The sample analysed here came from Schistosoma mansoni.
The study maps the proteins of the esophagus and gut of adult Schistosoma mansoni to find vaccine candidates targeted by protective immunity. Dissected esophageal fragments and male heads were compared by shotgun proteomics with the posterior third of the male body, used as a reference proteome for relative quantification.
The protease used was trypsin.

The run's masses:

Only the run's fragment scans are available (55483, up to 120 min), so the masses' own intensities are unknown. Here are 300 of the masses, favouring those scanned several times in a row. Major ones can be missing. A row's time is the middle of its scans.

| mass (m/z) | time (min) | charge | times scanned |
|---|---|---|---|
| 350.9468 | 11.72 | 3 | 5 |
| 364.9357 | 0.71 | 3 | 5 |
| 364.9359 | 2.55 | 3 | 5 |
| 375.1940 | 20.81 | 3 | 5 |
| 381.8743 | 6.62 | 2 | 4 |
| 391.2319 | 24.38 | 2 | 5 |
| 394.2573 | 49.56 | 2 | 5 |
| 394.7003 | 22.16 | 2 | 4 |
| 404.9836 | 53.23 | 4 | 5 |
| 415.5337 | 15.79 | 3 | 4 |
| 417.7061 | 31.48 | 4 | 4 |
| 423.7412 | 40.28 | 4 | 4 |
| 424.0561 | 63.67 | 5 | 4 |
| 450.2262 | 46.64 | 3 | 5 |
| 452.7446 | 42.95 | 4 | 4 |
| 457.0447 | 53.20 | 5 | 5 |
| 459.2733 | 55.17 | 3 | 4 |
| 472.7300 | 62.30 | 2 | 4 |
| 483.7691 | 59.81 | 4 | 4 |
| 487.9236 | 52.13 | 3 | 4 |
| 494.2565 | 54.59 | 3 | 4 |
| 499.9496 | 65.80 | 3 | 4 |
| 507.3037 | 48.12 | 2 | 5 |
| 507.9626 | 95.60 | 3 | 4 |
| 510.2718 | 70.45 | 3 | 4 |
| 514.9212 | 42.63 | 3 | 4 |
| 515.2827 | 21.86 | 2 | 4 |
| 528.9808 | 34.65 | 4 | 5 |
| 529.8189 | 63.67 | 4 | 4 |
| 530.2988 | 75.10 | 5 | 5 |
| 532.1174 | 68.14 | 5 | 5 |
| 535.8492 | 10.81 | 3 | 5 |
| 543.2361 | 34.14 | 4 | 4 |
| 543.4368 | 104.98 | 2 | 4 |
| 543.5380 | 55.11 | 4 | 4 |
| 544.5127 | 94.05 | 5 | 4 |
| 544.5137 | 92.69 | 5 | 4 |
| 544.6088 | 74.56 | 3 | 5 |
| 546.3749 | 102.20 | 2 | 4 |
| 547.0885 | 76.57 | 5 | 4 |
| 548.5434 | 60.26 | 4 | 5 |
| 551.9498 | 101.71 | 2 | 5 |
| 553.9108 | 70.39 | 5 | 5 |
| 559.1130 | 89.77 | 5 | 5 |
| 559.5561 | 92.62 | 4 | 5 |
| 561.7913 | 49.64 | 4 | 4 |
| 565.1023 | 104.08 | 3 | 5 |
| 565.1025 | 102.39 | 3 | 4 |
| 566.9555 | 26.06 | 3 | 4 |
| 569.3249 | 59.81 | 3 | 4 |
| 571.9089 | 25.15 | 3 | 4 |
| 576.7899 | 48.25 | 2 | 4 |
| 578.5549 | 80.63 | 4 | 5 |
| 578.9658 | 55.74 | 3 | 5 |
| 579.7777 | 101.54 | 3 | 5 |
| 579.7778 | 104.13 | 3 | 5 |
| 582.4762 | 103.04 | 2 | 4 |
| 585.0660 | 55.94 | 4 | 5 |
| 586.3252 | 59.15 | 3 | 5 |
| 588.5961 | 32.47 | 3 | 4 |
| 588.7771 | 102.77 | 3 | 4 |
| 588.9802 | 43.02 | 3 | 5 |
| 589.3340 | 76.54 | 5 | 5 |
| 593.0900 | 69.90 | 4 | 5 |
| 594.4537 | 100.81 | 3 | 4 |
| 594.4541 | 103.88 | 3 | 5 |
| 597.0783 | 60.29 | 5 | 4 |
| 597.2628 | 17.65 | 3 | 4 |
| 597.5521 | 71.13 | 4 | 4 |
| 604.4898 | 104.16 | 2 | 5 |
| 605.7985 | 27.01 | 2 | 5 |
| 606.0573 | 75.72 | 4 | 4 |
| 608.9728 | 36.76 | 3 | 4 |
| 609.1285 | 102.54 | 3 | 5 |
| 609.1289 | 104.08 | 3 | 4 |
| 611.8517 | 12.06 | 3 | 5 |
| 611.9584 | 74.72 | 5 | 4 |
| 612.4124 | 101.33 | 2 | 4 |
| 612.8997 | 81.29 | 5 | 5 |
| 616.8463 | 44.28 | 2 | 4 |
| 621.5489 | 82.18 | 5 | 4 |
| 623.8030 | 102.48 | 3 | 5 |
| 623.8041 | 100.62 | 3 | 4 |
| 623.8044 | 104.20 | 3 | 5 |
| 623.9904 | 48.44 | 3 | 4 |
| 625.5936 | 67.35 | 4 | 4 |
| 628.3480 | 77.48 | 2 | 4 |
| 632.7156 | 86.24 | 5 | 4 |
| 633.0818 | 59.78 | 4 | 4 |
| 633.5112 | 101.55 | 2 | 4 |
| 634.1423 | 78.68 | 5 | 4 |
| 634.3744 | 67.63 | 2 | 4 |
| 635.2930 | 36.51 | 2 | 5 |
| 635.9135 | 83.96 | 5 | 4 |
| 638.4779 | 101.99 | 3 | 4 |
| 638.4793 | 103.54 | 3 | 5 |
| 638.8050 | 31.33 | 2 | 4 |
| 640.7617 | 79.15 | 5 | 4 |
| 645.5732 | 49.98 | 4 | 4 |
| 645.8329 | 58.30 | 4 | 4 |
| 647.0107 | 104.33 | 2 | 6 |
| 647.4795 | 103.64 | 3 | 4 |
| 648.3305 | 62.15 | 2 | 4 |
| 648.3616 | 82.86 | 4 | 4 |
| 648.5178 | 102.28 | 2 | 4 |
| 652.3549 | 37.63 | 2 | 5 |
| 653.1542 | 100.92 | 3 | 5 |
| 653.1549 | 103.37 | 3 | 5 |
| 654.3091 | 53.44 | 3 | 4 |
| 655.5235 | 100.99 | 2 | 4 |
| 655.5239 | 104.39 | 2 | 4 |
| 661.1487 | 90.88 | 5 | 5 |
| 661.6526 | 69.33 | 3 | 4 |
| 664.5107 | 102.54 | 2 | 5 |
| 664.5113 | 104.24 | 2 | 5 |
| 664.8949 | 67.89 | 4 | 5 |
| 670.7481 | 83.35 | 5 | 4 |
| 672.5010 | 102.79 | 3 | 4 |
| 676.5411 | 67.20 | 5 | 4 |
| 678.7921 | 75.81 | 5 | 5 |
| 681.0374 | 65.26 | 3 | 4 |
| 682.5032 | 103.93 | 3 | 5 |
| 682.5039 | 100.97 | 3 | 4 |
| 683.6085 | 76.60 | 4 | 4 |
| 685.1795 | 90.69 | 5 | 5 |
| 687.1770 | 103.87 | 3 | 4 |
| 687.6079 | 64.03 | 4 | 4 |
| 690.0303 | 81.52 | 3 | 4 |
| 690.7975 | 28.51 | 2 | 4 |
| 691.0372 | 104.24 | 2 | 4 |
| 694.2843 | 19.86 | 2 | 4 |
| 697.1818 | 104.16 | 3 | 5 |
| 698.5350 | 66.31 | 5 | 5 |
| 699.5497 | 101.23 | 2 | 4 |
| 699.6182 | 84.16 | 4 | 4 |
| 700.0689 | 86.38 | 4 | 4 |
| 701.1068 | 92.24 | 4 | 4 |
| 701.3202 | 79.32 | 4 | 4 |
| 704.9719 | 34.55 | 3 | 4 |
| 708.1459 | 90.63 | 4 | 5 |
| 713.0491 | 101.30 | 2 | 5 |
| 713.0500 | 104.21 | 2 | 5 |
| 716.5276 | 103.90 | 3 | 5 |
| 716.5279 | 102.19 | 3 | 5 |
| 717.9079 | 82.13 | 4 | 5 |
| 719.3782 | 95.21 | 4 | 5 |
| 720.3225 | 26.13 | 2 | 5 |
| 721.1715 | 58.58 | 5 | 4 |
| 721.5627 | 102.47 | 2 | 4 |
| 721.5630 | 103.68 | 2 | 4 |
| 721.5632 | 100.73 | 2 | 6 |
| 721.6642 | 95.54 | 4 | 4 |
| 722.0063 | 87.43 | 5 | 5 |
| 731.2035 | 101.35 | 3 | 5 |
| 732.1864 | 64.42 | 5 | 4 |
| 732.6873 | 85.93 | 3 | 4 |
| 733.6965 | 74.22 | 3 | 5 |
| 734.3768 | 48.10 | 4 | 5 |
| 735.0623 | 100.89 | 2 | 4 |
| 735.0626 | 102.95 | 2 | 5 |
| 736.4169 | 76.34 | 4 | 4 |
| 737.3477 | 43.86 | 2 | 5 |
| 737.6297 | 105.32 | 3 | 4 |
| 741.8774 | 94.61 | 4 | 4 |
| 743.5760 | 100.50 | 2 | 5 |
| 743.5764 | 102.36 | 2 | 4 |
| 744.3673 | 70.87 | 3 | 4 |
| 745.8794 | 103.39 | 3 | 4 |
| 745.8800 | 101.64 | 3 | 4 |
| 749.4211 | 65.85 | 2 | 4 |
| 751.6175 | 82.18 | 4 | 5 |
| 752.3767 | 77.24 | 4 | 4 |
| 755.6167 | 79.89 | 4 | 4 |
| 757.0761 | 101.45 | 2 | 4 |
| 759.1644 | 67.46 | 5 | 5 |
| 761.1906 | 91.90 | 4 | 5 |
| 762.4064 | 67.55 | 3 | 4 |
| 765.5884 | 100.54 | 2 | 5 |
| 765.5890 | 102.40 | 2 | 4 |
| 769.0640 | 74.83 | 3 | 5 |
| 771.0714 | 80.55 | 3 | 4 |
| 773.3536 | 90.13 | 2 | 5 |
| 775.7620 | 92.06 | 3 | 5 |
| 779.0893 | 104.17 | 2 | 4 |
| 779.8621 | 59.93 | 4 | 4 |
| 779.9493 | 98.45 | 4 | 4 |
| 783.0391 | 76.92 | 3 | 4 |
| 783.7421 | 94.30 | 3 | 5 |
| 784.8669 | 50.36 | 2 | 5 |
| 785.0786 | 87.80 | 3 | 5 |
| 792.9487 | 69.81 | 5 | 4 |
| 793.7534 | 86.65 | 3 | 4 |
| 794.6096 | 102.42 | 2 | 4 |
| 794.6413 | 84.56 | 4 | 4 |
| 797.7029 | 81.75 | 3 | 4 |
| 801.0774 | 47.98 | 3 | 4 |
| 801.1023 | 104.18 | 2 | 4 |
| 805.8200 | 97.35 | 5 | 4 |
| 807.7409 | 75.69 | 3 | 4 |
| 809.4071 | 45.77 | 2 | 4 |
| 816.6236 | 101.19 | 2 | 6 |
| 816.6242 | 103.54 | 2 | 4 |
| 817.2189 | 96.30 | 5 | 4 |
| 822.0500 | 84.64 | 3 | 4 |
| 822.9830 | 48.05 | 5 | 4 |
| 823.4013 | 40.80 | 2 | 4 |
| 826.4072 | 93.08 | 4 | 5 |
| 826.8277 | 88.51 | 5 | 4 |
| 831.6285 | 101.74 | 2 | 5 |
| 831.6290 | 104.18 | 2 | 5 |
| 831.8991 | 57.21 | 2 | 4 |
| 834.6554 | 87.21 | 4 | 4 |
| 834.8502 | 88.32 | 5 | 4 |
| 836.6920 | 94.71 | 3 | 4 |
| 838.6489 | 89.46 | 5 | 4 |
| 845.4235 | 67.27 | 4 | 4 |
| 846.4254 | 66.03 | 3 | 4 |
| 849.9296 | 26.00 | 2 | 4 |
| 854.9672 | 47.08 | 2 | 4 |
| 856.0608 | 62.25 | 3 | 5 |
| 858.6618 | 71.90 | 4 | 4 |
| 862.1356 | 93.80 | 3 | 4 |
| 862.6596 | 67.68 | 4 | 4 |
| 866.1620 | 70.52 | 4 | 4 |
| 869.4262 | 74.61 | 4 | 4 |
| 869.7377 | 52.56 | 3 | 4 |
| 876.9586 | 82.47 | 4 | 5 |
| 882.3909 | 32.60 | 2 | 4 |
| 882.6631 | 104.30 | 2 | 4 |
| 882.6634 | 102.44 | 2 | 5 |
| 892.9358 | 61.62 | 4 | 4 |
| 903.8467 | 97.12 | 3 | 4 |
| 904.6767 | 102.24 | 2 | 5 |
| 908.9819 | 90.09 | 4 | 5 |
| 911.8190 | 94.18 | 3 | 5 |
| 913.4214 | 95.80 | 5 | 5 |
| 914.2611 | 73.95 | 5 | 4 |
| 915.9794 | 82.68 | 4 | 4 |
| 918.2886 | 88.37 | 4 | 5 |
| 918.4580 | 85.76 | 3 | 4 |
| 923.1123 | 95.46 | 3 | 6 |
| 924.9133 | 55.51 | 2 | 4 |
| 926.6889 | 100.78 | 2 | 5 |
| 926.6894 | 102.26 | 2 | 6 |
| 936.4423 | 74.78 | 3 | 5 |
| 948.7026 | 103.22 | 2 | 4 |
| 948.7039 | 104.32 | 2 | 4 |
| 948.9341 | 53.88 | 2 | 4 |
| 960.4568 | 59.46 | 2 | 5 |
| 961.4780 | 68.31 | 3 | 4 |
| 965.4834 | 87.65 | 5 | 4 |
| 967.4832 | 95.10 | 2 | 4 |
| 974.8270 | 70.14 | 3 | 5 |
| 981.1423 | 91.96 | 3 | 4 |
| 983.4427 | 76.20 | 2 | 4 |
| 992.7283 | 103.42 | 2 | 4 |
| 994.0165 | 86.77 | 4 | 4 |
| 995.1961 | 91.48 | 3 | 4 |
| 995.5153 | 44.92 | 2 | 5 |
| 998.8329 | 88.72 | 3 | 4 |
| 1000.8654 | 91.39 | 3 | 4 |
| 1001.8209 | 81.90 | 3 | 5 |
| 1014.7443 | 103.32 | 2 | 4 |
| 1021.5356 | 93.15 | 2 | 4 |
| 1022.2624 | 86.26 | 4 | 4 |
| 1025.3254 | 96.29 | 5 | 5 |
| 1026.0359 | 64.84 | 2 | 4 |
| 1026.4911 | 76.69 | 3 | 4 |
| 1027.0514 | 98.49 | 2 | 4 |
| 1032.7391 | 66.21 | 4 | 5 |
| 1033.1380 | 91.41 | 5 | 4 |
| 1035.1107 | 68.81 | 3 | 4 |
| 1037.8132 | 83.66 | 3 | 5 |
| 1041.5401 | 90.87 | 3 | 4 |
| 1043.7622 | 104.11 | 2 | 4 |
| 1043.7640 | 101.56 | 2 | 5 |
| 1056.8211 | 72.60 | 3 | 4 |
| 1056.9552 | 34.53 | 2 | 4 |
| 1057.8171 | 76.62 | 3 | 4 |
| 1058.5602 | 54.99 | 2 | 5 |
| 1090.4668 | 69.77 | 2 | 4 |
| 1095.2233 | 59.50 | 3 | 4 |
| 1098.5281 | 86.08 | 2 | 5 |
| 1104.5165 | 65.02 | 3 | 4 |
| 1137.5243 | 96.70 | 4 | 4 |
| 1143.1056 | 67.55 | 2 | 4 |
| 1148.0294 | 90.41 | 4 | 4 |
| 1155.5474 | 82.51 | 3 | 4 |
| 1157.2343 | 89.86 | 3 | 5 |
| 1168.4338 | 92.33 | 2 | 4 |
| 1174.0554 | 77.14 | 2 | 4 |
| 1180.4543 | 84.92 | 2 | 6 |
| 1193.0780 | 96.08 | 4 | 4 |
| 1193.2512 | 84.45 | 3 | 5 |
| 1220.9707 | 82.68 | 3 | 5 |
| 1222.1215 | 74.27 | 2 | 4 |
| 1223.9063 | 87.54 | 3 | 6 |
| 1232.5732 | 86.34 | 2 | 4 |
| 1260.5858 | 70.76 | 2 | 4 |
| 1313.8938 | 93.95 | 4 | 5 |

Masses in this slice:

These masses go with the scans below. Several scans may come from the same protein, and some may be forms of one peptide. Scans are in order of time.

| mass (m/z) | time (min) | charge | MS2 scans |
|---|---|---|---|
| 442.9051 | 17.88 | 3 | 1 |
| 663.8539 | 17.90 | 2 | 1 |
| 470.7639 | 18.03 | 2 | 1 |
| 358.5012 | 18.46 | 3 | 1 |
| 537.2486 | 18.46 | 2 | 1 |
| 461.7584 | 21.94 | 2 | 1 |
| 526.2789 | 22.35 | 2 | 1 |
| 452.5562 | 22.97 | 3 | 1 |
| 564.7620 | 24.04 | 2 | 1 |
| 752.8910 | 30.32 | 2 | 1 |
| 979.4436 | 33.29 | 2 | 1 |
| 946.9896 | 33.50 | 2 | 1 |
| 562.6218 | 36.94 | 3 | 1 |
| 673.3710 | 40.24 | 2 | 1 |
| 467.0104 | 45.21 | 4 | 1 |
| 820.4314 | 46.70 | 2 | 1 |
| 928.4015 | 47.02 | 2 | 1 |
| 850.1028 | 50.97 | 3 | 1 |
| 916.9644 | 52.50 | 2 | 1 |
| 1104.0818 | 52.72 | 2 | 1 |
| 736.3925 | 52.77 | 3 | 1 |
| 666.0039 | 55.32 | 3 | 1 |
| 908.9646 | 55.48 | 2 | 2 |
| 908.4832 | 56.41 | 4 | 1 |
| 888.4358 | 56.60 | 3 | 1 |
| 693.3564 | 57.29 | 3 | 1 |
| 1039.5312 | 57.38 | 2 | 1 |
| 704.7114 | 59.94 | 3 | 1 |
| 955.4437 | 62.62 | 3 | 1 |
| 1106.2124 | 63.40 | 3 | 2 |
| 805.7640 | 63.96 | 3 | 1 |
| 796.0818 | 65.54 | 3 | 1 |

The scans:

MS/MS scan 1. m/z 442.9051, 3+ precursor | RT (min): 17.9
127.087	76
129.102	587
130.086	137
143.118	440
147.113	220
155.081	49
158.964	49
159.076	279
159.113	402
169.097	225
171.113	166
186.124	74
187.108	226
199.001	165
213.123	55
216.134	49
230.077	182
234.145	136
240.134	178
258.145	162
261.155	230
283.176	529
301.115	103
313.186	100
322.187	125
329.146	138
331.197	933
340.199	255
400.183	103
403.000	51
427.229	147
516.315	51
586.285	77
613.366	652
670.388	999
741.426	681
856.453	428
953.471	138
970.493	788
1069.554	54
Call: VSAVNDAGPGKPSK
Confidence: 0.99
Fragment assignments: internal GP-CO 127.087; y1-H2O 129.102; y1-NH3 130.086; internal AV-CO 143.118; y1 147.113; internal GP 155.081; internal SA 159.076; a2 159.113; b2-H2O 169.097; internal AV 171.113; internal GK 186.124; b2 187.108; y2-H2O 216.134; internal ND 230.077; y2 234.145; b3-H2O 240.134; b3 258.145; internal PGK 283.176; internal NDA 301.115; y3-H2O 313.186; internal VND 329.146; y3 331.197; internal GPGK 340.199; internal AVND 400.183; y5 516.315; b6 586.285; y6 613.366; y7 670.388; y8 741.426; y9 856.453; y10-NH3 953.471; y10 970.493; y11 1069.554

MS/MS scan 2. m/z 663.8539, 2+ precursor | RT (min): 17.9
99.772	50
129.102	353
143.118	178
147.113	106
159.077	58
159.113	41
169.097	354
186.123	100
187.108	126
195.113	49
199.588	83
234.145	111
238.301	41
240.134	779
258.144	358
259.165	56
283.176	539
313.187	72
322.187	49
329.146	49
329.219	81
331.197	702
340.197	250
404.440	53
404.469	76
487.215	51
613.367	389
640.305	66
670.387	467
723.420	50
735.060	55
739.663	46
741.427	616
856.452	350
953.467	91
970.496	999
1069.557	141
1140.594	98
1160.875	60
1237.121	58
Same neutral mass as scan 1, in a different charge state and at about the same time. Recurring here: that scan's y2, y3, y6, y7, y8, y9, y10 and y11.
Call: VSAVNDAGPGKPSK
Confidence: 0.99
Fragment assignments: y1-H2O 129.102; y1 147.113; internal SA 159.077; a2 159.113; b2-H2O 169.097; internal GK 186.123; b2 187.108; y2 234.145; b3-H2O 240.134; b3 258.144; internal PGK 283.176; y3-H2O 313.187; internal VND 329.146; y3 331.197; internal GPGK 340.197; y6 613.367; y7 670.387; y8-H2O 723.420; y8 741.427; y9 856.452; y10-NH3 953.467; y10 970.496; y11 1069.557; y12 1140.594

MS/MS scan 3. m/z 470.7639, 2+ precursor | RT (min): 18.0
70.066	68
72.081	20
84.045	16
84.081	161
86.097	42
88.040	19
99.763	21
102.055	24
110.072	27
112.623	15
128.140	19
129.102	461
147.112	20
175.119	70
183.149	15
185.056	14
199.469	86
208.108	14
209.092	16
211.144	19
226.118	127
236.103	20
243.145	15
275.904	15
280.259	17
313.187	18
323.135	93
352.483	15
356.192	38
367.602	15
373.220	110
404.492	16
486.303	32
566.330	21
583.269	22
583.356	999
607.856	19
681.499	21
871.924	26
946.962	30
Call: DNKPLPTR
Confidence: 0.95
Fragment assignments: immonium P 70.066; immonium K-NH3 84.081; immonium L/I 86.097; a1 88.040; y1 175.119; internal PL-CO 183.149; internal PL 211.144; internal NK 243.145; y3-NH3 356.192; y3 373.220; y4 486.303; y5-NH3 566.330; y5 583.356

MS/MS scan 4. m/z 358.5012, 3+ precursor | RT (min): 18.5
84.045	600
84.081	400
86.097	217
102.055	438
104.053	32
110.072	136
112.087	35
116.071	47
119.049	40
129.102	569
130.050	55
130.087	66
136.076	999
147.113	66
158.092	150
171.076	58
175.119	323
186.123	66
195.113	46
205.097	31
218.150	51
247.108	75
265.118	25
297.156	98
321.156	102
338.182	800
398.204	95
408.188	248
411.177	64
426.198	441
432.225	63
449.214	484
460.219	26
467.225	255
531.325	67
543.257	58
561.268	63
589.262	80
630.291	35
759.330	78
Call: EGKEYEYR
Confidence: 0.99
Fragment assignments: immonium E-H2O 84.045; immonium K-NH3 84.081; a1 102.055; immonium R-NH3 112.087; immonium Y 136.076; y1-NH3 158.092; y1 175.119; internal GK 186.123; b3-H2O 297.156; y2-NH3 321.156; y2 338.182; b4-H2O 426.198; y3-H2O 449.214; y3 467.225; b5-H2O 589.262; y4 630.291; y5 759.330

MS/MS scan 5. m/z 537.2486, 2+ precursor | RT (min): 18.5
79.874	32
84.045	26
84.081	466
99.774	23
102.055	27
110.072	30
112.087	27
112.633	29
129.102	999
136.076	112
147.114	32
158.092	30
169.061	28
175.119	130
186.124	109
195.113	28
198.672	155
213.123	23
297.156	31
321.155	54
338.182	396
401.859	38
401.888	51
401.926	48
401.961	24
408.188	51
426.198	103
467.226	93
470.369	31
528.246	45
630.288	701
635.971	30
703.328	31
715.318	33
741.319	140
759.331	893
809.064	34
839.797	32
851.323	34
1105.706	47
Same neutral mass as scan 4, at another charge and at about the same time. Recurring here: scan 4's y1, y2, y3, y4 and y5.
Call: EGKEYEYR
Confidence: 0.99
Fragment assignments: immonium E-H2O 84.045; immonium K-NH3 84.081; a1 102.055; immonium R-NH3 112.087; immonium Y 136.076; y1-NH3 158.092; b2-H2O 169.061; y1 175.119; internal GK 186.124; b3-H2O 297.156; y2-NH3 321.155; y2 338.182; b4-H2O 426.198; y3 467.226; p-H2O++ 528.246; y4 630.288; y5-H2O 741.319; y5 759.331

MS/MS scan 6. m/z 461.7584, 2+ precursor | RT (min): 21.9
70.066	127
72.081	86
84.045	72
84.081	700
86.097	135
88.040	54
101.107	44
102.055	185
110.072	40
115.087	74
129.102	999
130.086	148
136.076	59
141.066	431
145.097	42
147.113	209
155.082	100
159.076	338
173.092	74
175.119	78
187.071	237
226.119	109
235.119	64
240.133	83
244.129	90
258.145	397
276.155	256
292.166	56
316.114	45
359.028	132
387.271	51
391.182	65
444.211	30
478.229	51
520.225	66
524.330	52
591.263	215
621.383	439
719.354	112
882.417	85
Call: ATEPHLVR
Confidence: 0.99
Fragment assignments: immonium P 70.066; immonium V 72.081; immonium E-H2O 84.045; immonium L/I 86.097; immonium E 102.055; immonium H 110.072; a2 145.097; b2-H2O 155.082; b2 173.092; y1 175.119; y3 387.271; y4 524.330; y5 621.383

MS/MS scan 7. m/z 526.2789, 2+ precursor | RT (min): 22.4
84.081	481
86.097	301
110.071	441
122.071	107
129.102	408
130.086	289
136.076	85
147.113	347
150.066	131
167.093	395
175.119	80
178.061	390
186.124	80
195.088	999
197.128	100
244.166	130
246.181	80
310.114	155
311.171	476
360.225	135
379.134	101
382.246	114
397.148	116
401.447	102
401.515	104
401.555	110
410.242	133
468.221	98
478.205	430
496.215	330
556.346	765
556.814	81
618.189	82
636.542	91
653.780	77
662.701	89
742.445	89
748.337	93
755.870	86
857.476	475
Call: GHDSVPVNVK
Confidence: 0.99
Fragment assignments: immonium K-NH3 84.081; immonium H 110.071; y1-H2O 129.102; y1-NH3 130.086; y1 147.113; a2 167.093; b2 195.088; internal VP 197.128; y2 246.181; b3 310.114; internal PVN 311.171; y3 360.225; b4-H2O 379.134; b4 397.148; internal VPVN 410.242; a5 468.221; b5-H2O 478.205; b5 496.215; y5 556.346; y7 742.445; y8 857.476

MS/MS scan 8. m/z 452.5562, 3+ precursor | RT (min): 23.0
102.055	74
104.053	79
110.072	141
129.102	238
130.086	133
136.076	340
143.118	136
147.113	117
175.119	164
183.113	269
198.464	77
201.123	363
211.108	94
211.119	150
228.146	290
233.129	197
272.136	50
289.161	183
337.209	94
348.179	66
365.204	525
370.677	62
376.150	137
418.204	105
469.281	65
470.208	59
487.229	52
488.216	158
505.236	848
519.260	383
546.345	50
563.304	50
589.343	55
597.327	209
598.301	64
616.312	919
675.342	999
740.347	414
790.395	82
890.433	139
Call: ARHPYDPPSGMK
Confidence: 0.90
Fragment assignments: immonium M 104.053; immonium H 110.072; y1-H2O 129.102; y1-NH3 130.086; immonium Y 136.076; y1 147.113; b2-NH3 211.119; b2 228.146; a3 337.209; b3-NH3 348.179; b3 365.204; b6++ 370.677; internal PYD 376.150; internal PPSGM 470.208; y9-H2O++ 487.229; y5 519.260; y6-H2O 598.301; y6 616.312; b6 740.347

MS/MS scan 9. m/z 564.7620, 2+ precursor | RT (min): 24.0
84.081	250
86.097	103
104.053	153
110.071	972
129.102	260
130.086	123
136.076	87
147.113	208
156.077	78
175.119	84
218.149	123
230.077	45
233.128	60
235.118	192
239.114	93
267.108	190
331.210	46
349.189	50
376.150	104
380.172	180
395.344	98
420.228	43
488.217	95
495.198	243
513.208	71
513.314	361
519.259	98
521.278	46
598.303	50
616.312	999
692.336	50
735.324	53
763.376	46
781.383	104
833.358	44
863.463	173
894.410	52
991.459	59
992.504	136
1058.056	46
Against scan 8, the neutral mass is about 227.14 Da lighter. Shared peaks include that scan's y1, y5 and y6. Shifted by that mass: scan 8's b6 to 513.208 (b4 here).
Call: HPYDPPSGMK
Confidence: 0.99
Fragment assignments: immonium K-NH3 84.081; immonium M 104.053; immonium H 110.071; y1-H2O 129.102; y1-NH3 130.086; immonium Y 136.076; y1 147.113; b2 235.118; internal PYD 376.150; b3-H2O 380.172; b4-H2O 495.198; b4 513.208; y5 519.259; y6-H2O 598.303; y6 616.312; b8-H2O 833.358; y8 894.410; y9 991.459
Probably mixed in: HETQLTAMAK, 2+, precursor 565.29. Ions: y2 218.149; b2 267.108; y3 349.189; y4 420.228; y5 521.278; b7 781.383; y8 863.463; y9 992.504

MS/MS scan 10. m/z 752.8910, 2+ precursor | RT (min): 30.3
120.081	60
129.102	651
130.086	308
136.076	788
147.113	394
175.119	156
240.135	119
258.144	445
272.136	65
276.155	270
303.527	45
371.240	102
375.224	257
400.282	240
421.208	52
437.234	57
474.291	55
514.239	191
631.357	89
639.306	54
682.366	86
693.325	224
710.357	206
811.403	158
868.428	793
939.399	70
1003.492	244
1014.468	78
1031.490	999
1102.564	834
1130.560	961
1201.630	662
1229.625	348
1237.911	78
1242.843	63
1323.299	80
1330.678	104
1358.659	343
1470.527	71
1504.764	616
Call: RDGNAPVTGYVVEK
Confidence: 0.99
Fragment assignments: y1-H2O 129.102; y1-NH3 130.086; immonium Y 136.076; y1 147.113; y2-H2O 258.144; b2 272.136; y2 276.155; y3 375.224; internal VTGY 421.208; y4 474.291; b5 514.239; a7 682.366; b7-NH3 693.325; b7 710.357; b8 811.403; b9 868.428; a10 1003.492; b10-NH3 1014.468; b10 1031.490; a11 1102.564; b11 1130.560; a12 1201.630; b12 1229.625; a13 1330.678; b13 1358.659

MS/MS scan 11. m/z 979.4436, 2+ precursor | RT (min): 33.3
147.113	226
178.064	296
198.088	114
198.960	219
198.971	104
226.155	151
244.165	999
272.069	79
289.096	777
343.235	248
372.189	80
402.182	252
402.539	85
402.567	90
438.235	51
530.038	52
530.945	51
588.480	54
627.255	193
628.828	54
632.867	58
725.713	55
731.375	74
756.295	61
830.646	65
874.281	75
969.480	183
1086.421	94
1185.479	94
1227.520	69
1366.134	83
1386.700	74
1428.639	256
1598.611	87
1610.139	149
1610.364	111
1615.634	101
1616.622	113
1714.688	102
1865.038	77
Call: C[+57.0215]QLQNSEEHTC[+57.0215]LDVPK
Confidence: 0.99
Fragment assignments: y1 147.113; y2-H2O 226.155; y2 244.165; b2-NH3 272.069; b2 289.096; y3 343.235; b3 402.182; b5-NH3 627.255; y6 731.375; y8 969.480; y12 1428.639; b13-NH3 1598.611; b13 1615.634

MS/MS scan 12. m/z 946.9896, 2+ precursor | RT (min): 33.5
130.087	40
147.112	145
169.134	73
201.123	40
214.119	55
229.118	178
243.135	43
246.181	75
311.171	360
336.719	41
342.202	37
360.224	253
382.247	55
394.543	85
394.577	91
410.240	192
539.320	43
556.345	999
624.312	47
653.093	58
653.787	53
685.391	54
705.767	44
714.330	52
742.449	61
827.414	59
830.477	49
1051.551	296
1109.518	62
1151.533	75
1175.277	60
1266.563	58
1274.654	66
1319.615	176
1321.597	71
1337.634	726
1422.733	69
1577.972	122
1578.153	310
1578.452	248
Relative to scan 7, the neutral mass is about 841.42 Da heavier. Recurring here: that scan's y1, y2, y3, y5 and y7. Shifted by that mass: scan 7's b3 to 1151.533 (b10 here), b5 to 1337.634 (b12 here).
Call: IDLENEKGHDSVPVNVK
Confidence: 0.99
Fragment assignments: y1-NH3 130.087; y1 147.112; a2 201.123; internal VN 214.119; b2 229.118; internal LE 243.135; y2 246.181; internal PVN 311.171; b3 342.202; y3 360.224; internal VPVN 410.240; y5-NH3 539.320; y5 556.345; b6 714.330; y7 742.449; y10 1051.551; b10 1151.533; b12-H2O 1319.615; b12 1337.634; y13 1422.733

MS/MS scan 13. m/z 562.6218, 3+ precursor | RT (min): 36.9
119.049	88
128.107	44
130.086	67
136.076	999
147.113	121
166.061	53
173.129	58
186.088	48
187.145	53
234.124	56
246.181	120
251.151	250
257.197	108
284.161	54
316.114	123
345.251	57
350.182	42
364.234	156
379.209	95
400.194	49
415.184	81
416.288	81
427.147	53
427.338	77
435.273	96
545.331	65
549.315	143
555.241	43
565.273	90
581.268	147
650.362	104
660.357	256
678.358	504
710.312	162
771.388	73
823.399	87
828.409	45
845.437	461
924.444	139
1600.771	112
Call: IHLANEYGQDEAVVK
Confidence: 0.99
Fragment assignments: y1-NH3 130.086; immonium Y 136.076; y1 147.113; y3++ 173.129; internal AN 186.088; y2 246.181; b2 251.151; internal DEA 316.114; y3 345.251; b3 364.234; internal DEAV 415.184; y4 416.288; b4 435.273; y5 545.331; b5 549.315; a6 650.362; y6 660.357; b6 678.358; y7-NH3 771.388; y8-NH3 828.409; y8 845.437

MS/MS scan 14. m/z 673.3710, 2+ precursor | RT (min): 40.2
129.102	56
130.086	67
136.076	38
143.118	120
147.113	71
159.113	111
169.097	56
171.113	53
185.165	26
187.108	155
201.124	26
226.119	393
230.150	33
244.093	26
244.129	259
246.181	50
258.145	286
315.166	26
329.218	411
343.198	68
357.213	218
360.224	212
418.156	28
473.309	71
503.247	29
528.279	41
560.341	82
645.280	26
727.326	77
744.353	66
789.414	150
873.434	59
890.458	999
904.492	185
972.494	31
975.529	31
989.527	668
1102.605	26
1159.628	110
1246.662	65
Call: VSGLVTDNSINVK
Confidence: 0.99
Fragment assignments: y1-H2O 129.102; y1-NH3 130.086; internal GL-CO 143.118; y1 147.113; a2 159.113; b2-H2O 169.097; internal GL 171.113; b2 187.108; internal VT 201.124; b3-H2O 226.119; b3 244.129; y2 246.181; internal SGL 258.145; internal NSI 315.166; a4 329.218; y3-NH3 343.198; b4 357.213; y3 360.224; internal TDNS 418.156; y4 473.309; y5 560.341; y7 789.414; b9 873.434; y8 890.458; y9-NH3 972.494; y9 989.527; y10 1102.605; y11 1159.628; y12 1246.662

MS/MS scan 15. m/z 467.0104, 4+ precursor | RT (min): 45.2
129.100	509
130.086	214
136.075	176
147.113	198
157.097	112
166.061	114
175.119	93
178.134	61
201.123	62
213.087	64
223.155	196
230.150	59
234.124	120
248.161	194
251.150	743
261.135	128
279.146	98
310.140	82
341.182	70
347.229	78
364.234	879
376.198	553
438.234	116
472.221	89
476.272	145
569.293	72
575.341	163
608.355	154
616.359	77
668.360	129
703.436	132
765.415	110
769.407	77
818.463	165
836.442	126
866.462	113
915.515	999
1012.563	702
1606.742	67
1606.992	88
Call: IHIPFTGSPPDKVEVTK
Confidence: 0.99
Fragment assignments: y1-NH3 130.086; y1 147.113; internal VT 201.123; internal PD 213.087; a2 223.155; y2-H2O 230.150; y2 248.161; b2 251.150; internal PPD 310.140; internal PDK 341.182; y3 347.229; b3 364.234; internal PPDK 438.234; y4 476.272; internal PDKVE 569.293; y5 575.341; b5 608.355; internal PDKVEV 668.360; y6 703.436; y7 818.463; y8 915.515; y9 1012.563

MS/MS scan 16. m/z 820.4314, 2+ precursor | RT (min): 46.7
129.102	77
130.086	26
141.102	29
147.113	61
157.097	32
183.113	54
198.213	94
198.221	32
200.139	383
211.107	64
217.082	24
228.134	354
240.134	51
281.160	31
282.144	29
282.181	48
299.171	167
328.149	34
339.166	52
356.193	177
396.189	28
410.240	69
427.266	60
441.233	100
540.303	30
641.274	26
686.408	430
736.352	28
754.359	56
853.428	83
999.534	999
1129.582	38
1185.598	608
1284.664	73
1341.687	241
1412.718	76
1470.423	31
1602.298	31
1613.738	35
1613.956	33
Call: NLAGVGEPSEPTELVK
Confidence: 0.90
Fragment assignments: y1-H2O 129.102; y1-NH3 130.086; y1 147.113; internal GV 157.097; a2 200.139; b2-NH3 211.107; internal SE 217.082; b2 228.134; b3-H2O 281.160; b3-NH3 282.144; b3 299.171; internal EPT 328.149; b4-NH3 339.166; b4 356.193; internal PTEL 441.233; internal PTELV 540.303; internal PSEPTE 641.274; y6 686.408; y9 999.534; y11 1185.598; y12 1284.664; y13 1341.687; y14 1412.718

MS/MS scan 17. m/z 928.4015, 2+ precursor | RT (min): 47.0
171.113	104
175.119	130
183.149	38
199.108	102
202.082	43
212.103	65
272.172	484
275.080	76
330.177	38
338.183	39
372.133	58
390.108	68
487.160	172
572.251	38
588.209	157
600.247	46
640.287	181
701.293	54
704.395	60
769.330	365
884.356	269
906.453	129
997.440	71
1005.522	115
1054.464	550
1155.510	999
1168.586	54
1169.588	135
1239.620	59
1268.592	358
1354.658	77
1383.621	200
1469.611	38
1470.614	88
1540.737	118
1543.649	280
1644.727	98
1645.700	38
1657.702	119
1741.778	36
Call: TPNC[+57.0215]DITGLDEGNMYR
Confidence: 0.99
Fragment assignments: a2 171.113; y1 175.119; b2 199.108; internal PN 212.103; internal NC[+57.0215] 275.080; y2 338.183; internal PNC[+57.0215] 372.133; internal NC[+57.0215]D 390.108; internal PNC[+57.0215]D 487.160; b5 588.209; internal PNC[+57.0215]DI 600.247; y5 640.287; b6 701.293; y6 769.330; y7 884.356; y8 997.440; y9 1054.464; y10 1155.510; y11 1268.592; y12 1383.621; y13 1543.649; y14 1657.702
Probably mixed in: NSIGENAYVSDEIVTSR, 2+, precursor 927.45. Ions: b2 202.082; y6 704.395; y8 906.453; y9 1005.522; y10 1168.586; y11 1239.620

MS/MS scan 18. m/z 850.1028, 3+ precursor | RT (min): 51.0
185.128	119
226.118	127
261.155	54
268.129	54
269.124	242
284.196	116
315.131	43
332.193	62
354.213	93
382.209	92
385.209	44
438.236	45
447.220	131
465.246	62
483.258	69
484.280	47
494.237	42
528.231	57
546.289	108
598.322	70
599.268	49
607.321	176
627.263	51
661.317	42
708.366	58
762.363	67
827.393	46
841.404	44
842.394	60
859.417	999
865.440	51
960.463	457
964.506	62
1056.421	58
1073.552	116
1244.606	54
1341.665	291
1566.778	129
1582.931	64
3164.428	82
Call: AIVAENPSTVPGAPGNLTPTDVDANK
Confidence: 0.99
Fragment assignments: b2 185.128; internal PGA 226.118; y2 261.155; internal PGN 269.124; b3 284.196; internal AEN 315.131; y3 332.193; internal PGNL 382.209; internal PSTV 385.209; y4 447.220; internal PGNLT 483.258; b5 484.280; internal PGAPGN 494.237; internal PTDVD 528.231; y5 546.289; b6 598.322; internal PTDVDA 599.268; y6 661.317; y7 762.363; y8-H2O 841.404; y8-NH3 842.394; y8 859.417; b9-H2O 865.440; y9 960.463; b10-H2O 964.506; y10 1073.552; y12 1244.606; y13 1341.665; y16 1566.778

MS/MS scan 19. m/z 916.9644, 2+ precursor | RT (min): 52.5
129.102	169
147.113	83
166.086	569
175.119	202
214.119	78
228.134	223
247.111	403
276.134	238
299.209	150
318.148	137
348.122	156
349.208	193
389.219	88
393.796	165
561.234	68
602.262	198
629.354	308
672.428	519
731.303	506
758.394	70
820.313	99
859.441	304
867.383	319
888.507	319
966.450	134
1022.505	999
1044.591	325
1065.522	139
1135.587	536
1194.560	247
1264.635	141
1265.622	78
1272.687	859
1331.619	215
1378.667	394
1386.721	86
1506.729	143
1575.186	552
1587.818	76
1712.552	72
Call: VM[+15.9949]AENPMGVSEPLLTTK
Confidence: 0.99
Fragment assignments: y1-H2O 129.102; y1 147.113; b2 247.111; b3 318.148; internal M[+15.9949]AE 348.122; y3 349.208; b5 561.234; y6 672.428; y14++ 758.394; y8 888.507; y10 1044.591; y12 1272.687; y13 1386.721

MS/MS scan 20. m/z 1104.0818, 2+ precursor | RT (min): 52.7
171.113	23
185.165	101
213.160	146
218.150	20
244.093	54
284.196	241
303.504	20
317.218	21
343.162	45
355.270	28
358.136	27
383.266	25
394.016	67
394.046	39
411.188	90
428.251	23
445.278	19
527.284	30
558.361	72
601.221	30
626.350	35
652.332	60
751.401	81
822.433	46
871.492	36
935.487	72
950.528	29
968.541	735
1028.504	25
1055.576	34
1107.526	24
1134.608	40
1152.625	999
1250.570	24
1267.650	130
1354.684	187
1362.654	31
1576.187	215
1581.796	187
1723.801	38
Call: VIAVNEGGLSDPSPPTDLQVAK
Confidence: 0.99
Fragment assignments: internal AV 171.113; a2 185.165; b2 213.160; y2 218.150; internal NE 244.093; b3 284.196; y3 317.218; internal VNE 343.162; a4 355.270; internal NEGG 358.136; b4 383.266; internal PPTD 411.188; y4-NH3 428.251; y4 445.278; y5 558.361; b6 626.350; internal PPTDLQ 652.332; y8 871.492; y9-H2O 950.528; y9 968.541; y10 1055.576; y11-H2O 1134.608; y11 1152.625; y12 1267.650; y13 1354.684

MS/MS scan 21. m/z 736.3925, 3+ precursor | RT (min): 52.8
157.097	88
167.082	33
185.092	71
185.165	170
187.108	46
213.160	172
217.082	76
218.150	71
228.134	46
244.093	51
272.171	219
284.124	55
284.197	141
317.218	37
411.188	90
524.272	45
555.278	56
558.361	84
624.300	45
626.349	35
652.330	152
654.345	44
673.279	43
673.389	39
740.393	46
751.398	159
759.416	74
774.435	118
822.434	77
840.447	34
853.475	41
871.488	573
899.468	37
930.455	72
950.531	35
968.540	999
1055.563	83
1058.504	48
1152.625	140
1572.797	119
Same neutral mass as scan 20, in a different charge state and at about the same time. The peaks in common include scan 20's b6, y2, y3, y5, y8, y9, y10 and y11.
Call: VIAVNEGGLSDPSPPTDLQVAK
Confidence: 0.99
Fragment assignments: internal PS-CO 157.097; internal PS-H2O 167.082; internal PS 185.092; a2 185.165; b2 213.160; internal TD 217.082; y2 218.150; internal QV 228.134; internal NE 244.093; b3 284.197; y3 317.218; internal PPTD 411.188; internal PPTDL 524.272; internal PTDLQ 555.278; y5 558.361; b6 626.349; internal PPTDLQ 652.330; internal PTDLQV 654.345; y6 673.389; b8 740.393; y7 774.435; b9 853.475; y8 871.488; y9-H2O 950.531; y9 968.540; y10 1055.563; y11 1152.625

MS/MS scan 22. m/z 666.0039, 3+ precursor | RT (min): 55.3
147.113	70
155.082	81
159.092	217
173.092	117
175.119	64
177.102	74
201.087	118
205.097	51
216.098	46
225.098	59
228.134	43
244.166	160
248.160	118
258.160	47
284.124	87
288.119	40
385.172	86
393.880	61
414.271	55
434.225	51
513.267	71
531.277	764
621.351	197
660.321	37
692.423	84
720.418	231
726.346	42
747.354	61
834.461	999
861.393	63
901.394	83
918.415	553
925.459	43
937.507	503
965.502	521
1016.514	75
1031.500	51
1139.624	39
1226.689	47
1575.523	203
Call: FRVFAVNMIGNSEPGETK
Confidence: 0.99
Fragment assignments: y1 147.113; internal PG 155.082; y2 248.160; internal EPG 284.124; internal GET 288.119; internal PGET 385.172; y4 434.225; y5-H2O 513.267; y5 531.277; b5 621.351; y6 660.321; a6 692.423; b6 720.418; y7 747.354; b7 834.461; y8 861.393; y9-NH3 901.394; y9 918.415; a8 937.507; b8 965.502; y10 1031.500

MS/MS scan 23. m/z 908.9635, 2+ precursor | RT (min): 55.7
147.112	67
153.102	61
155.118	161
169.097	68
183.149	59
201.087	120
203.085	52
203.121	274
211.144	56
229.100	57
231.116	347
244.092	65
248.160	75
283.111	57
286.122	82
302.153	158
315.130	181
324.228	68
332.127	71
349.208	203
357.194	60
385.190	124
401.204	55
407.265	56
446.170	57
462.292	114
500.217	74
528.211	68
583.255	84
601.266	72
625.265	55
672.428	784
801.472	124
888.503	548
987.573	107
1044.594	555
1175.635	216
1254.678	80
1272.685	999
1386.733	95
Compared with scan 19, the neutral mass is about 16.00 Da lighter. Shared peaks include scan 19's y1, y3, y6, y8, y10, y12 and y13. Moved by the same mass: scan 19's b2 to 231.116, b3 to 302.153.
Call: VMAENPMGVSEPLLTTK
Confidence: 0.99
Fragment assignments: y1 147.112; internal PL-CO 183.149; internal AE 201.087; internal MA 203.085; a2 203.121; internal PL 211.144; internal PM 229.100; b2 231.116; internal EN 244.092; y2 248.160; internal PMG 286.122; b3 302.153; internal AEN 315.130; internal PLL 324.228; internal MAE 332.127; y3 349.208; internal PMGV 385.190; internal MAEN 446.170; y4 462.292; b5-NH3 528.211; internal PMGVSE 601.266; b6-NH3 625.265; y6 672.428; y7 801.472; y8 888.503; y9 987.573; y10 1044.594; y11 1175.635; y12-H2O 1254.678; y12 1272.685; y13 1386.733

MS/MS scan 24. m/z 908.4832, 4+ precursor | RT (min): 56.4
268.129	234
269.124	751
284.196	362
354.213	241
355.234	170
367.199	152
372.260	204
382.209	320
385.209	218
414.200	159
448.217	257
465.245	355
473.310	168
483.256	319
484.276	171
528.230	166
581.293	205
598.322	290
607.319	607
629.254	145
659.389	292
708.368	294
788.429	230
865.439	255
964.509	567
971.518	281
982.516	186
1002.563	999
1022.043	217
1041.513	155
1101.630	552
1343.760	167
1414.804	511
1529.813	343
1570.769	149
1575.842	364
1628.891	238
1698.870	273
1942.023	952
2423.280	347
Relative to scan 18, the neutral mass is about 1082.62 Da heavier. Shared peaks include scan 18's b3, b5 and b6. Moved by the same mass: scan 18's y2 to 1343.760 (y11 here), y3 to 1414.804 (y12 here), y4 to 1529.813 (y13 here), y5 to 1628.891 (y14 here), y8 to 1942.023 (y17 here).
Call: AIVAENPSTVPGAPGNLTPTDVDANKVTLEWTKPK
Confidence: 0.99
Fragment assignments: internal PGN 269.124; b3 284.196; b4 355.234; y3 372.260; internal PGNL 382.209; internal PSTV 385.209; internal VAEN 414.200; y4 473.310; internal PGNLT 483.256; b5 484.276; internal PTDVD 528.230; b6-NH3 581.293; b6 598.322; y5 659.389; y6 788.429; b9-H2O 865.439; b10-H2O 964.509; y17++ 971.518; b10 982.516; y8 1002.563; y18++ 1022.043; y9 1101.630; y11 1343.760; y12 1414.804; y13 1529.813; y14 1628.891; y17 1942.023

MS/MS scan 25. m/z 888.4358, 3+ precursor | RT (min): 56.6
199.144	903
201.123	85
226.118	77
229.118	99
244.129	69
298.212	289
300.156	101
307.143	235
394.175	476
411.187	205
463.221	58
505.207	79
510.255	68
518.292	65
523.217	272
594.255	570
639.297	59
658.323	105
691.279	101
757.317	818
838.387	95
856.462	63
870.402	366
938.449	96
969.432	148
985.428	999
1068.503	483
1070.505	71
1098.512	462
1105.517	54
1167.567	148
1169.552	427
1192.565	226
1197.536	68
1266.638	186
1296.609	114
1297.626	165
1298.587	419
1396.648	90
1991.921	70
Call: VVVMDKPSPPTDVEAIDIYAESC[+57.0215]K
Confidence: 0.99
Fragment assignments: b2 199.144; internal VE-CO 201.123; internal VE 229.118; internal DK 244.129; b3 298.212; internal VEA 300.156; y2 307.143; y3 394.175; internal PPTD 411.187; internal DIYA 463.221; y4-H2O 505.207; internal PPTDV 510.255; y4 523.217; y5 594.255; internal PPTDVE 639.297; y6 757.317; b8 856.462; y7 870.402; y8 985.428; y9 1098.512; y10 1169.552; b12 1266.638; y11 1298.587; y18 1991.921

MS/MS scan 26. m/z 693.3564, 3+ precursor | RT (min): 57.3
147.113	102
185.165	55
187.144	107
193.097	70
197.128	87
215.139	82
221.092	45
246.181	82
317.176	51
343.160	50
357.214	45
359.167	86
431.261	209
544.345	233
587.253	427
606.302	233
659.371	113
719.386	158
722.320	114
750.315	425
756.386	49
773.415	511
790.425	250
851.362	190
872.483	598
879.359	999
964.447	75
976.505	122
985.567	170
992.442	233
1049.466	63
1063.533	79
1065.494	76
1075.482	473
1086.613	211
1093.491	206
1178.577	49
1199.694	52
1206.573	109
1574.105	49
Call: RSDGGNYELTLVNDLGQVK
Confidence: 0.99
Fragment assignments: y1 147.113; internal LT-CO 187.144; internal LT-H2O 197.128; internal LT 215.139; y2 246.181; internal NDL 343.160; y3-NH3 357.214; b3 359.167; y4 431.261; y5 544.345; b6 587.253; y6 659.371; a7 722.320; b7 750.315; y7-NH3 756.386; y7 773.415; a8 851.362; y8 872.483; b8 879.359; a9 964.447; y9 985.567; b9 992.442; a10 1065.494; b10-H2O 1075.482; y10 1086.613; b10 1093.491; a11 1178.577; y11 1199.694; b11 1206.573
Probably mixed in: GYTSWAIGLTC[+57.0215]R, 2+, precursor 692.84. Ions: b2 221.092; y5 606.302; y6 719.386; y7 790.425; y8 976.505; y9 1063.533

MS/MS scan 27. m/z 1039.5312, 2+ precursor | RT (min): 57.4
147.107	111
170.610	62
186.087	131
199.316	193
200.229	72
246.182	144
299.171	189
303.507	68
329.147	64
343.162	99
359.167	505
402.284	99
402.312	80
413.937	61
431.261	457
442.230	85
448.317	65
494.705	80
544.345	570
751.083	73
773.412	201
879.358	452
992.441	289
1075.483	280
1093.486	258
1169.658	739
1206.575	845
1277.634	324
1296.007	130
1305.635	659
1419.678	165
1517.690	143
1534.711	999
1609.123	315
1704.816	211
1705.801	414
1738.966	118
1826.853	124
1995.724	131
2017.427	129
The same neutral mass as scan 26, at another charge and at about the same time. Shared peaks include that scan's b8, b9, b10, b11, y2, y4, y5 and y7.
Call: RSDGGNYELTLVNDLGQVK
Confidence: 0.99
Fragment assignments: internal GQ 186.087; y2 246.182; internal LGQ 299.171; internal VND 329.147; internal NDL 343.162; b3 359.167; y4 431.261; internal LVND 442.230; y5 544.345; y7 773.412; b8 879.358; b9 992.441; b10-H2O 1075.483; b10 1093.486; b11 1206.575; b12 1305.635; b13 1419.678; b14-NH3 1517.690; b14 1534.711; b16 1704.816

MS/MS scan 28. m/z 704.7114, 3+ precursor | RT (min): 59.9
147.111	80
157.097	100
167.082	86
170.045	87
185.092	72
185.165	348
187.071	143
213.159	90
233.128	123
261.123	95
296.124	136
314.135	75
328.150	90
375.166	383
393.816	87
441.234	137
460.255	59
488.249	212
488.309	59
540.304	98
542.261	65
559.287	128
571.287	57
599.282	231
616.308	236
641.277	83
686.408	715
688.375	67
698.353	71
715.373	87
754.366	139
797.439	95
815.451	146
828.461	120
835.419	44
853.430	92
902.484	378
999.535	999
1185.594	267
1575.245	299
Against scan 16, the neutral mass is about 472.26 Da heavier. The peaks in common include scan 16's y1, y6, y9 and y11. Moved by the same mass: that scan's b4 to 828.461 (b8 here).
Call: IVPYNLAGVGEPSEPTELVK
Confidence: 0.90
Fragment assignments: y1 147.111; internal GV 157.097; internal PS-H2O 167.082; internal PS 185.092; a2 185.165; internal GE 187.071; b2 213.159; internal PY-CO 233.128; internal PY 261.123; internal EPS-H2O 296.124; internal EPS 314.135; internal EPT 328.150; internal PYN 375.166; internal PTEL 441.234; internal PYNL 488.249; y4 488.309; internal PTELV 540.304; internal PYNLA 559.287; internal PYNLAG 616.308; internal PSEPTE 641.277; y6 686.408; y14-NH3++ 698.353; y7-H2O 797.439; y7 815.451; b8 828.461; y8 902.484; y9 999.535; y11 1185.594

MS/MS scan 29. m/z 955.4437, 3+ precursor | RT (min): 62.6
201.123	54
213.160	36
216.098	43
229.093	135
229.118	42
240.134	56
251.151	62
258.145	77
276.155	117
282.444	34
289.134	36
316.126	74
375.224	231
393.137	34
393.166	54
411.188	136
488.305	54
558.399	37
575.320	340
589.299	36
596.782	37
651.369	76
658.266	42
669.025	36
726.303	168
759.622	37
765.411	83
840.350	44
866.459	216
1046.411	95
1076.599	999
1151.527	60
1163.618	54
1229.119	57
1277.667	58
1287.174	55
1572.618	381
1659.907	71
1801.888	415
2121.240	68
Call: NNSC[+57.0215]SLSWNPPTDNGGSPITNYIVEK
Confidence: 0.90
Fragment assignments: internal SL 201.123; internal IV 213.160; internal TN 216.098; b2 229.093; internal VE 229.118; y2-H2O 258.145; y2 276.155; b3 316.126; y3 375.224; internal PPTD 411.188; y4 488.305; internal PITNY 589.299; y5 651.369; b6-H2O 658.266; y6 765.411; y7 866.459; b9-NH3 1046.411; y9 1076.599; y10 1163.618; y12 1277.667; y17 1801.888

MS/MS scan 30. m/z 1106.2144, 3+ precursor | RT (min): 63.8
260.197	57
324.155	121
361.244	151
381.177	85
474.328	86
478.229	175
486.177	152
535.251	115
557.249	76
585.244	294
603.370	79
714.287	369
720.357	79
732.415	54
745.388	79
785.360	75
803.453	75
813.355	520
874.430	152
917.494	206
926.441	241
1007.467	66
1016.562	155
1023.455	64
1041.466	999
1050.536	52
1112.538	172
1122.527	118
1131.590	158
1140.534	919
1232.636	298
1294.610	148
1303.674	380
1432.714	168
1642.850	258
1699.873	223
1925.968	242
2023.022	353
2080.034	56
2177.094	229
Call: TSC[+57.0215]HVEVLDVPGPPEGPLEATDVNAEEITLK
Confidence: 0.99
Fragment assignments: y2 260.197; internal PPE 324.155; y3 361.244; internal GPPE 381.177; y4 474.328; internal PGPPE 478.229; b4 486.177; internal PGPPEG 535.251; a5 557.249; b5 585.244; y5 603.370; b6 714.287; y6 732.415; a7 785.360; y7 803.453; b7 813.355; y8 917.494; b8 926.441; y9 1016.562; b9-H2O 1023.455; b9 1041.466; a10 1112.538; b10-H2O 1122.527; y10 1131.590; b10 1140.534; y11 1232.636; b12 1294.610; y12 1303.674; y13 1432.714; y15 1642.850; y16 1699.873; y18 1925.968; y19 2023.022; y20 2080.034; y21 2177.094

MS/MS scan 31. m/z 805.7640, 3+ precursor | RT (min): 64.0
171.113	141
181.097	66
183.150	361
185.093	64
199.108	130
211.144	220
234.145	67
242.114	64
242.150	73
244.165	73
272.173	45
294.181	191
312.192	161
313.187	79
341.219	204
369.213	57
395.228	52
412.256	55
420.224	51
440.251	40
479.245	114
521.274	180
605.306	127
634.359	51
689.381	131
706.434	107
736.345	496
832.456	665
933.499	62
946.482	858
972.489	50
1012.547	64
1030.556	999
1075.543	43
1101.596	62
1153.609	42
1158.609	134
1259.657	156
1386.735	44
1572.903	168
Call: AGEPLHMPIPITGAPTPTITWSK
Confidence: 0.99
Fragment assignments: internal PT-CO 171.113; internal PT-H2O 181.097; internal PL-CO 183.150; internal PT 199.108; internal PL 211.144; y2 234.145; internal PIT-H2O 294.181; internal PIT 312.192; internal PITG 369.213; y3 420.224; internal PITGA 440.251; internal PLHM 479.245; y4 521.274; b6 605.306; y5 634.359; internal PLHMPI 689.381; b7 736.345; y7 832.456; y8 933.499; b9 946.482; y9-H2O 1012.547; y9 1030.556; y10 1101.596; y11 1158.609; y12 1259.657

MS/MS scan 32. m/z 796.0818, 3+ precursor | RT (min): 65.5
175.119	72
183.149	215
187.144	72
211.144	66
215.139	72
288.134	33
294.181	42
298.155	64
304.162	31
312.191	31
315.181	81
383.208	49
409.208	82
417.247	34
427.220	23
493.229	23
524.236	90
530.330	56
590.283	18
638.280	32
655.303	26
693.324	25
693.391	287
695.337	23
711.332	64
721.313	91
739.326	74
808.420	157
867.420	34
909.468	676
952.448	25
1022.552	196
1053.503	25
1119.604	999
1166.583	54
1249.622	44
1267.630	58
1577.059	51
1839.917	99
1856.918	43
Call: ITWKPPVDDGGTPITDYLIER
Confidence: 0.99
Fragment assignments: y1 175.119; internal PI-CO 183.149; a2 187.144; internal PI 211.144; b2 215.139; internal TW 288.134; internal PPV 294.181; y2 304.162; internal TPI 312.191; internal WK 315.181; b3-H2O 383.208; internal PPVD 409.208; y3 417.247; internal PITD 427.220; internal ITDY 493.229; internal PPVDD 524.236; y4 530.330; internal PITDY 590.283; y5 693.391; y6 808.420; y7 909.468; y8 1022.552; y9 1119.604; b11 1166.583; b12-H2O 1249.622; b12 1267.630; y17-H2O 1839.917; b17 1856.918

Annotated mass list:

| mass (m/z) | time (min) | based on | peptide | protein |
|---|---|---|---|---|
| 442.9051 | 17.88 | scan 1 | VSAVNDAGPGKPSK | non-specific serine/threonine protein kinase (A0A5K4ELN3) |
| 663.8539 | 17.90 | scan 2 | VSAVNDAGPGKPSK | non-specific serine/threonine protein kinase (A0A5K4ELN3) |
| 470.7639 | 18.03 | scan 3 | DNKPLPTR | non-specific serine/threonine protein kinase (A0A5K4ELN3) |
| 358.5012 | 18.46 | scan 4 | EGKEYEYR | non-specific serine/threonine protein kinase (A0A5K4ELN3) |
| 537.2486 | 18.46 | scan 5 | EGKEYEYR | non-specific serine/threonine protein kinase (A0A5K4ELN3) |
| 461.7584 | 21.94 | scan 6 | ATEPHLVR | non-specific serine/threonine protein kinase (A0A5K4ELN3) |
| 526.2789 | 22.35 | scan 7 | GHDSVPVNVK | non-specific serine/threonine protein kinase (A0A5K4ELN3) |
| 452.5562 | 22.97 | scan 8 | ARHPYDPPSGMK | non-specific serine/threonine protein kinase (A0A5K4ELN3) |
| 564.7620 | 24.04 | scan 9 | HPYDPPSGMK | non-specific serine/threonine protein kinase (A0A5K4ELN3) |
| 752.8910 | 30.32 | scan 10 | RDGNAPVTGYVVEK | non-specific serine/threonine protein kinase (A0A5K4ELN3) |
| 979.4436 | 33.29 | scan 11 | C[+57.0215]QLQNSEEHTC[+57.0215]LDVPK | non-specific serine/threonine protein kinase (A0A5K4ELN3) |
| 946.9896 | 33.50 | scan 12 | IDLENEKGHDSVPVNVK | non-specific serine/threonine protein kinase (A0A5K4ELN3) |
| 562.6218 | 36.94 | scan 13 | IHLANEYGQDEAVVK | non-specific serine/threonine protein kinase (A0A5K4ELN3) |
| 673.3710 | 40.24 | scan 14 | VSGLVTDNSINVK | non-specific serine/threonine protein kinase (A0A5K4ELN3) |
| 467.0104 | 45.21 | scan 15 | IHIPFTGSPPDKVEVTK | non-specific serine/threonine protein kinase (A0A5K4ELN3) |
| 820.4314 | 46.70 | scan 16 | NLAGVGEPSEPTELVK | non-specific serine/threonine protein kinase (A0A5K4ELN3) |
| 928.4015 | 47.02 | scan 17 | TPNC[+57.0215]DITGLDEGNMYR | non-specific serine/threonine protein kinase (A0A5K4ELN3) |
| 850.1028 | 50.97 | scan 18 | AIVAENPSTVPGAPGNLTPTDVDANK | non-specific serine/threonine protein kinase (A0A5K4ELN3) |
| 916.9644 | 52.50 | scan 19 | VM[+15.9949]AENPMGVSEPLLTTK | non-specific serine/threonine protein kinase (A0A5K4ELN3) |
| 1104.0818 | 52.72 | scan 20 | VIAVNEGGLSDPSPPTDLQVAK | non-specific serine/threonine protein kinase (A0A5K4ELN3) |
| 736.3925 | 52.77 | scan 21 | VIAVNEGGLSDPSPPTDLQVAK | non-specific serine/threonine protein kinase (A0A5K4ELN3) |
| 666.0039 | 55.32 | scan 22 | FRVFAVNMIGNSEPGETK | non-specific serine/threonine protein kinase (A0A5K4ELN3) |
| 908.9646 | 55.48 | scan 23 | VMAENPMGVSEPLLTTK | non-specific serine/threonine protein kinase (A0A5K4ELN3) |
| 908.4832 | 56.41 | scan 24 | AIVAENPSTVPGAPGNLTPTDVDANKVTLEWTKPK | non-specific serine/threonine protein kinase (A0A5K4ELN3) |
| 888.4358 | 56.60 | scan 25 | VVVMDKPSPPTDVEAIDIYAESC[+57.0215]K | non-specific serine/threonine protein kinase (A0A5K4ELN3) |
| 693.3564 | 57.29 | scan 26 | RSDGGNYELTLVNDLGQVK | non-specific serine/threonine protein kinase (A0A5K4ELN3) |
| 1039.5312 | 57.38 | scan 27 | RSDGGNYELTLVNDLGQVK | non-specific serine/threonine protein kinase (A0A5K4ELN3) |
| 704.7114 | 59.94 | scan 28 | IVPYNLAGVGEPSEPTELVK | non-specific serine/threonine protein kinase (A0A5K4ELN3) |
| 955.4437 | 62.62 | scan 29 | NNSC[+57.0215]SLSWNPPTDNGGSPITNYIVEK | non-specific serine/threonine protein kinase (A0A5K4ELN3) |
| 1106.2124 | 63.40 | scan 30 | TSC[+57.0215]HVEVLDVPGPPEGPLEATDVNAEEITLK | non-specific serine/threonine protein kinase (A0A5K4ELN3) |
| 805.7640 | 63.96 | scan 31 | AGEPLHMPIPITGAPTPTITWSK | non-specific serine/threonine protein kinase (A0A5K4ELN3) |
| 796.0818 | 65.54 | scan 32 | ITWKPPVDDGGTPITDYLIER | non-specific serine/threonine protein kinase (A0A5K4ELN3) |

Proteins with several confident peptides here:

- Scans 1, 2, 3, 4, 5, 6, 7, 8, 9, 10, 11, 12, 13, 14, 15, 16, 17, 18, 19, 20, 21, 22, 23, 24, 25, 26, 27, 28, 29, 30, 31 and 32: 27 peptides of non-specific serine/threonine protein kinase (A0A5K4ELN3). These scans cover residues 1517-1546, 1571-1617, 1628-1687, 1697-1709, 1719-1736, 1821-1842, 1873-1886, 2041-2090, 2144-2160, 2164-2175, 2242-2261, 2289-2305, 2343-2359, 2378-2403, 2420-2435 and 2455-2489 of its 6393 residues.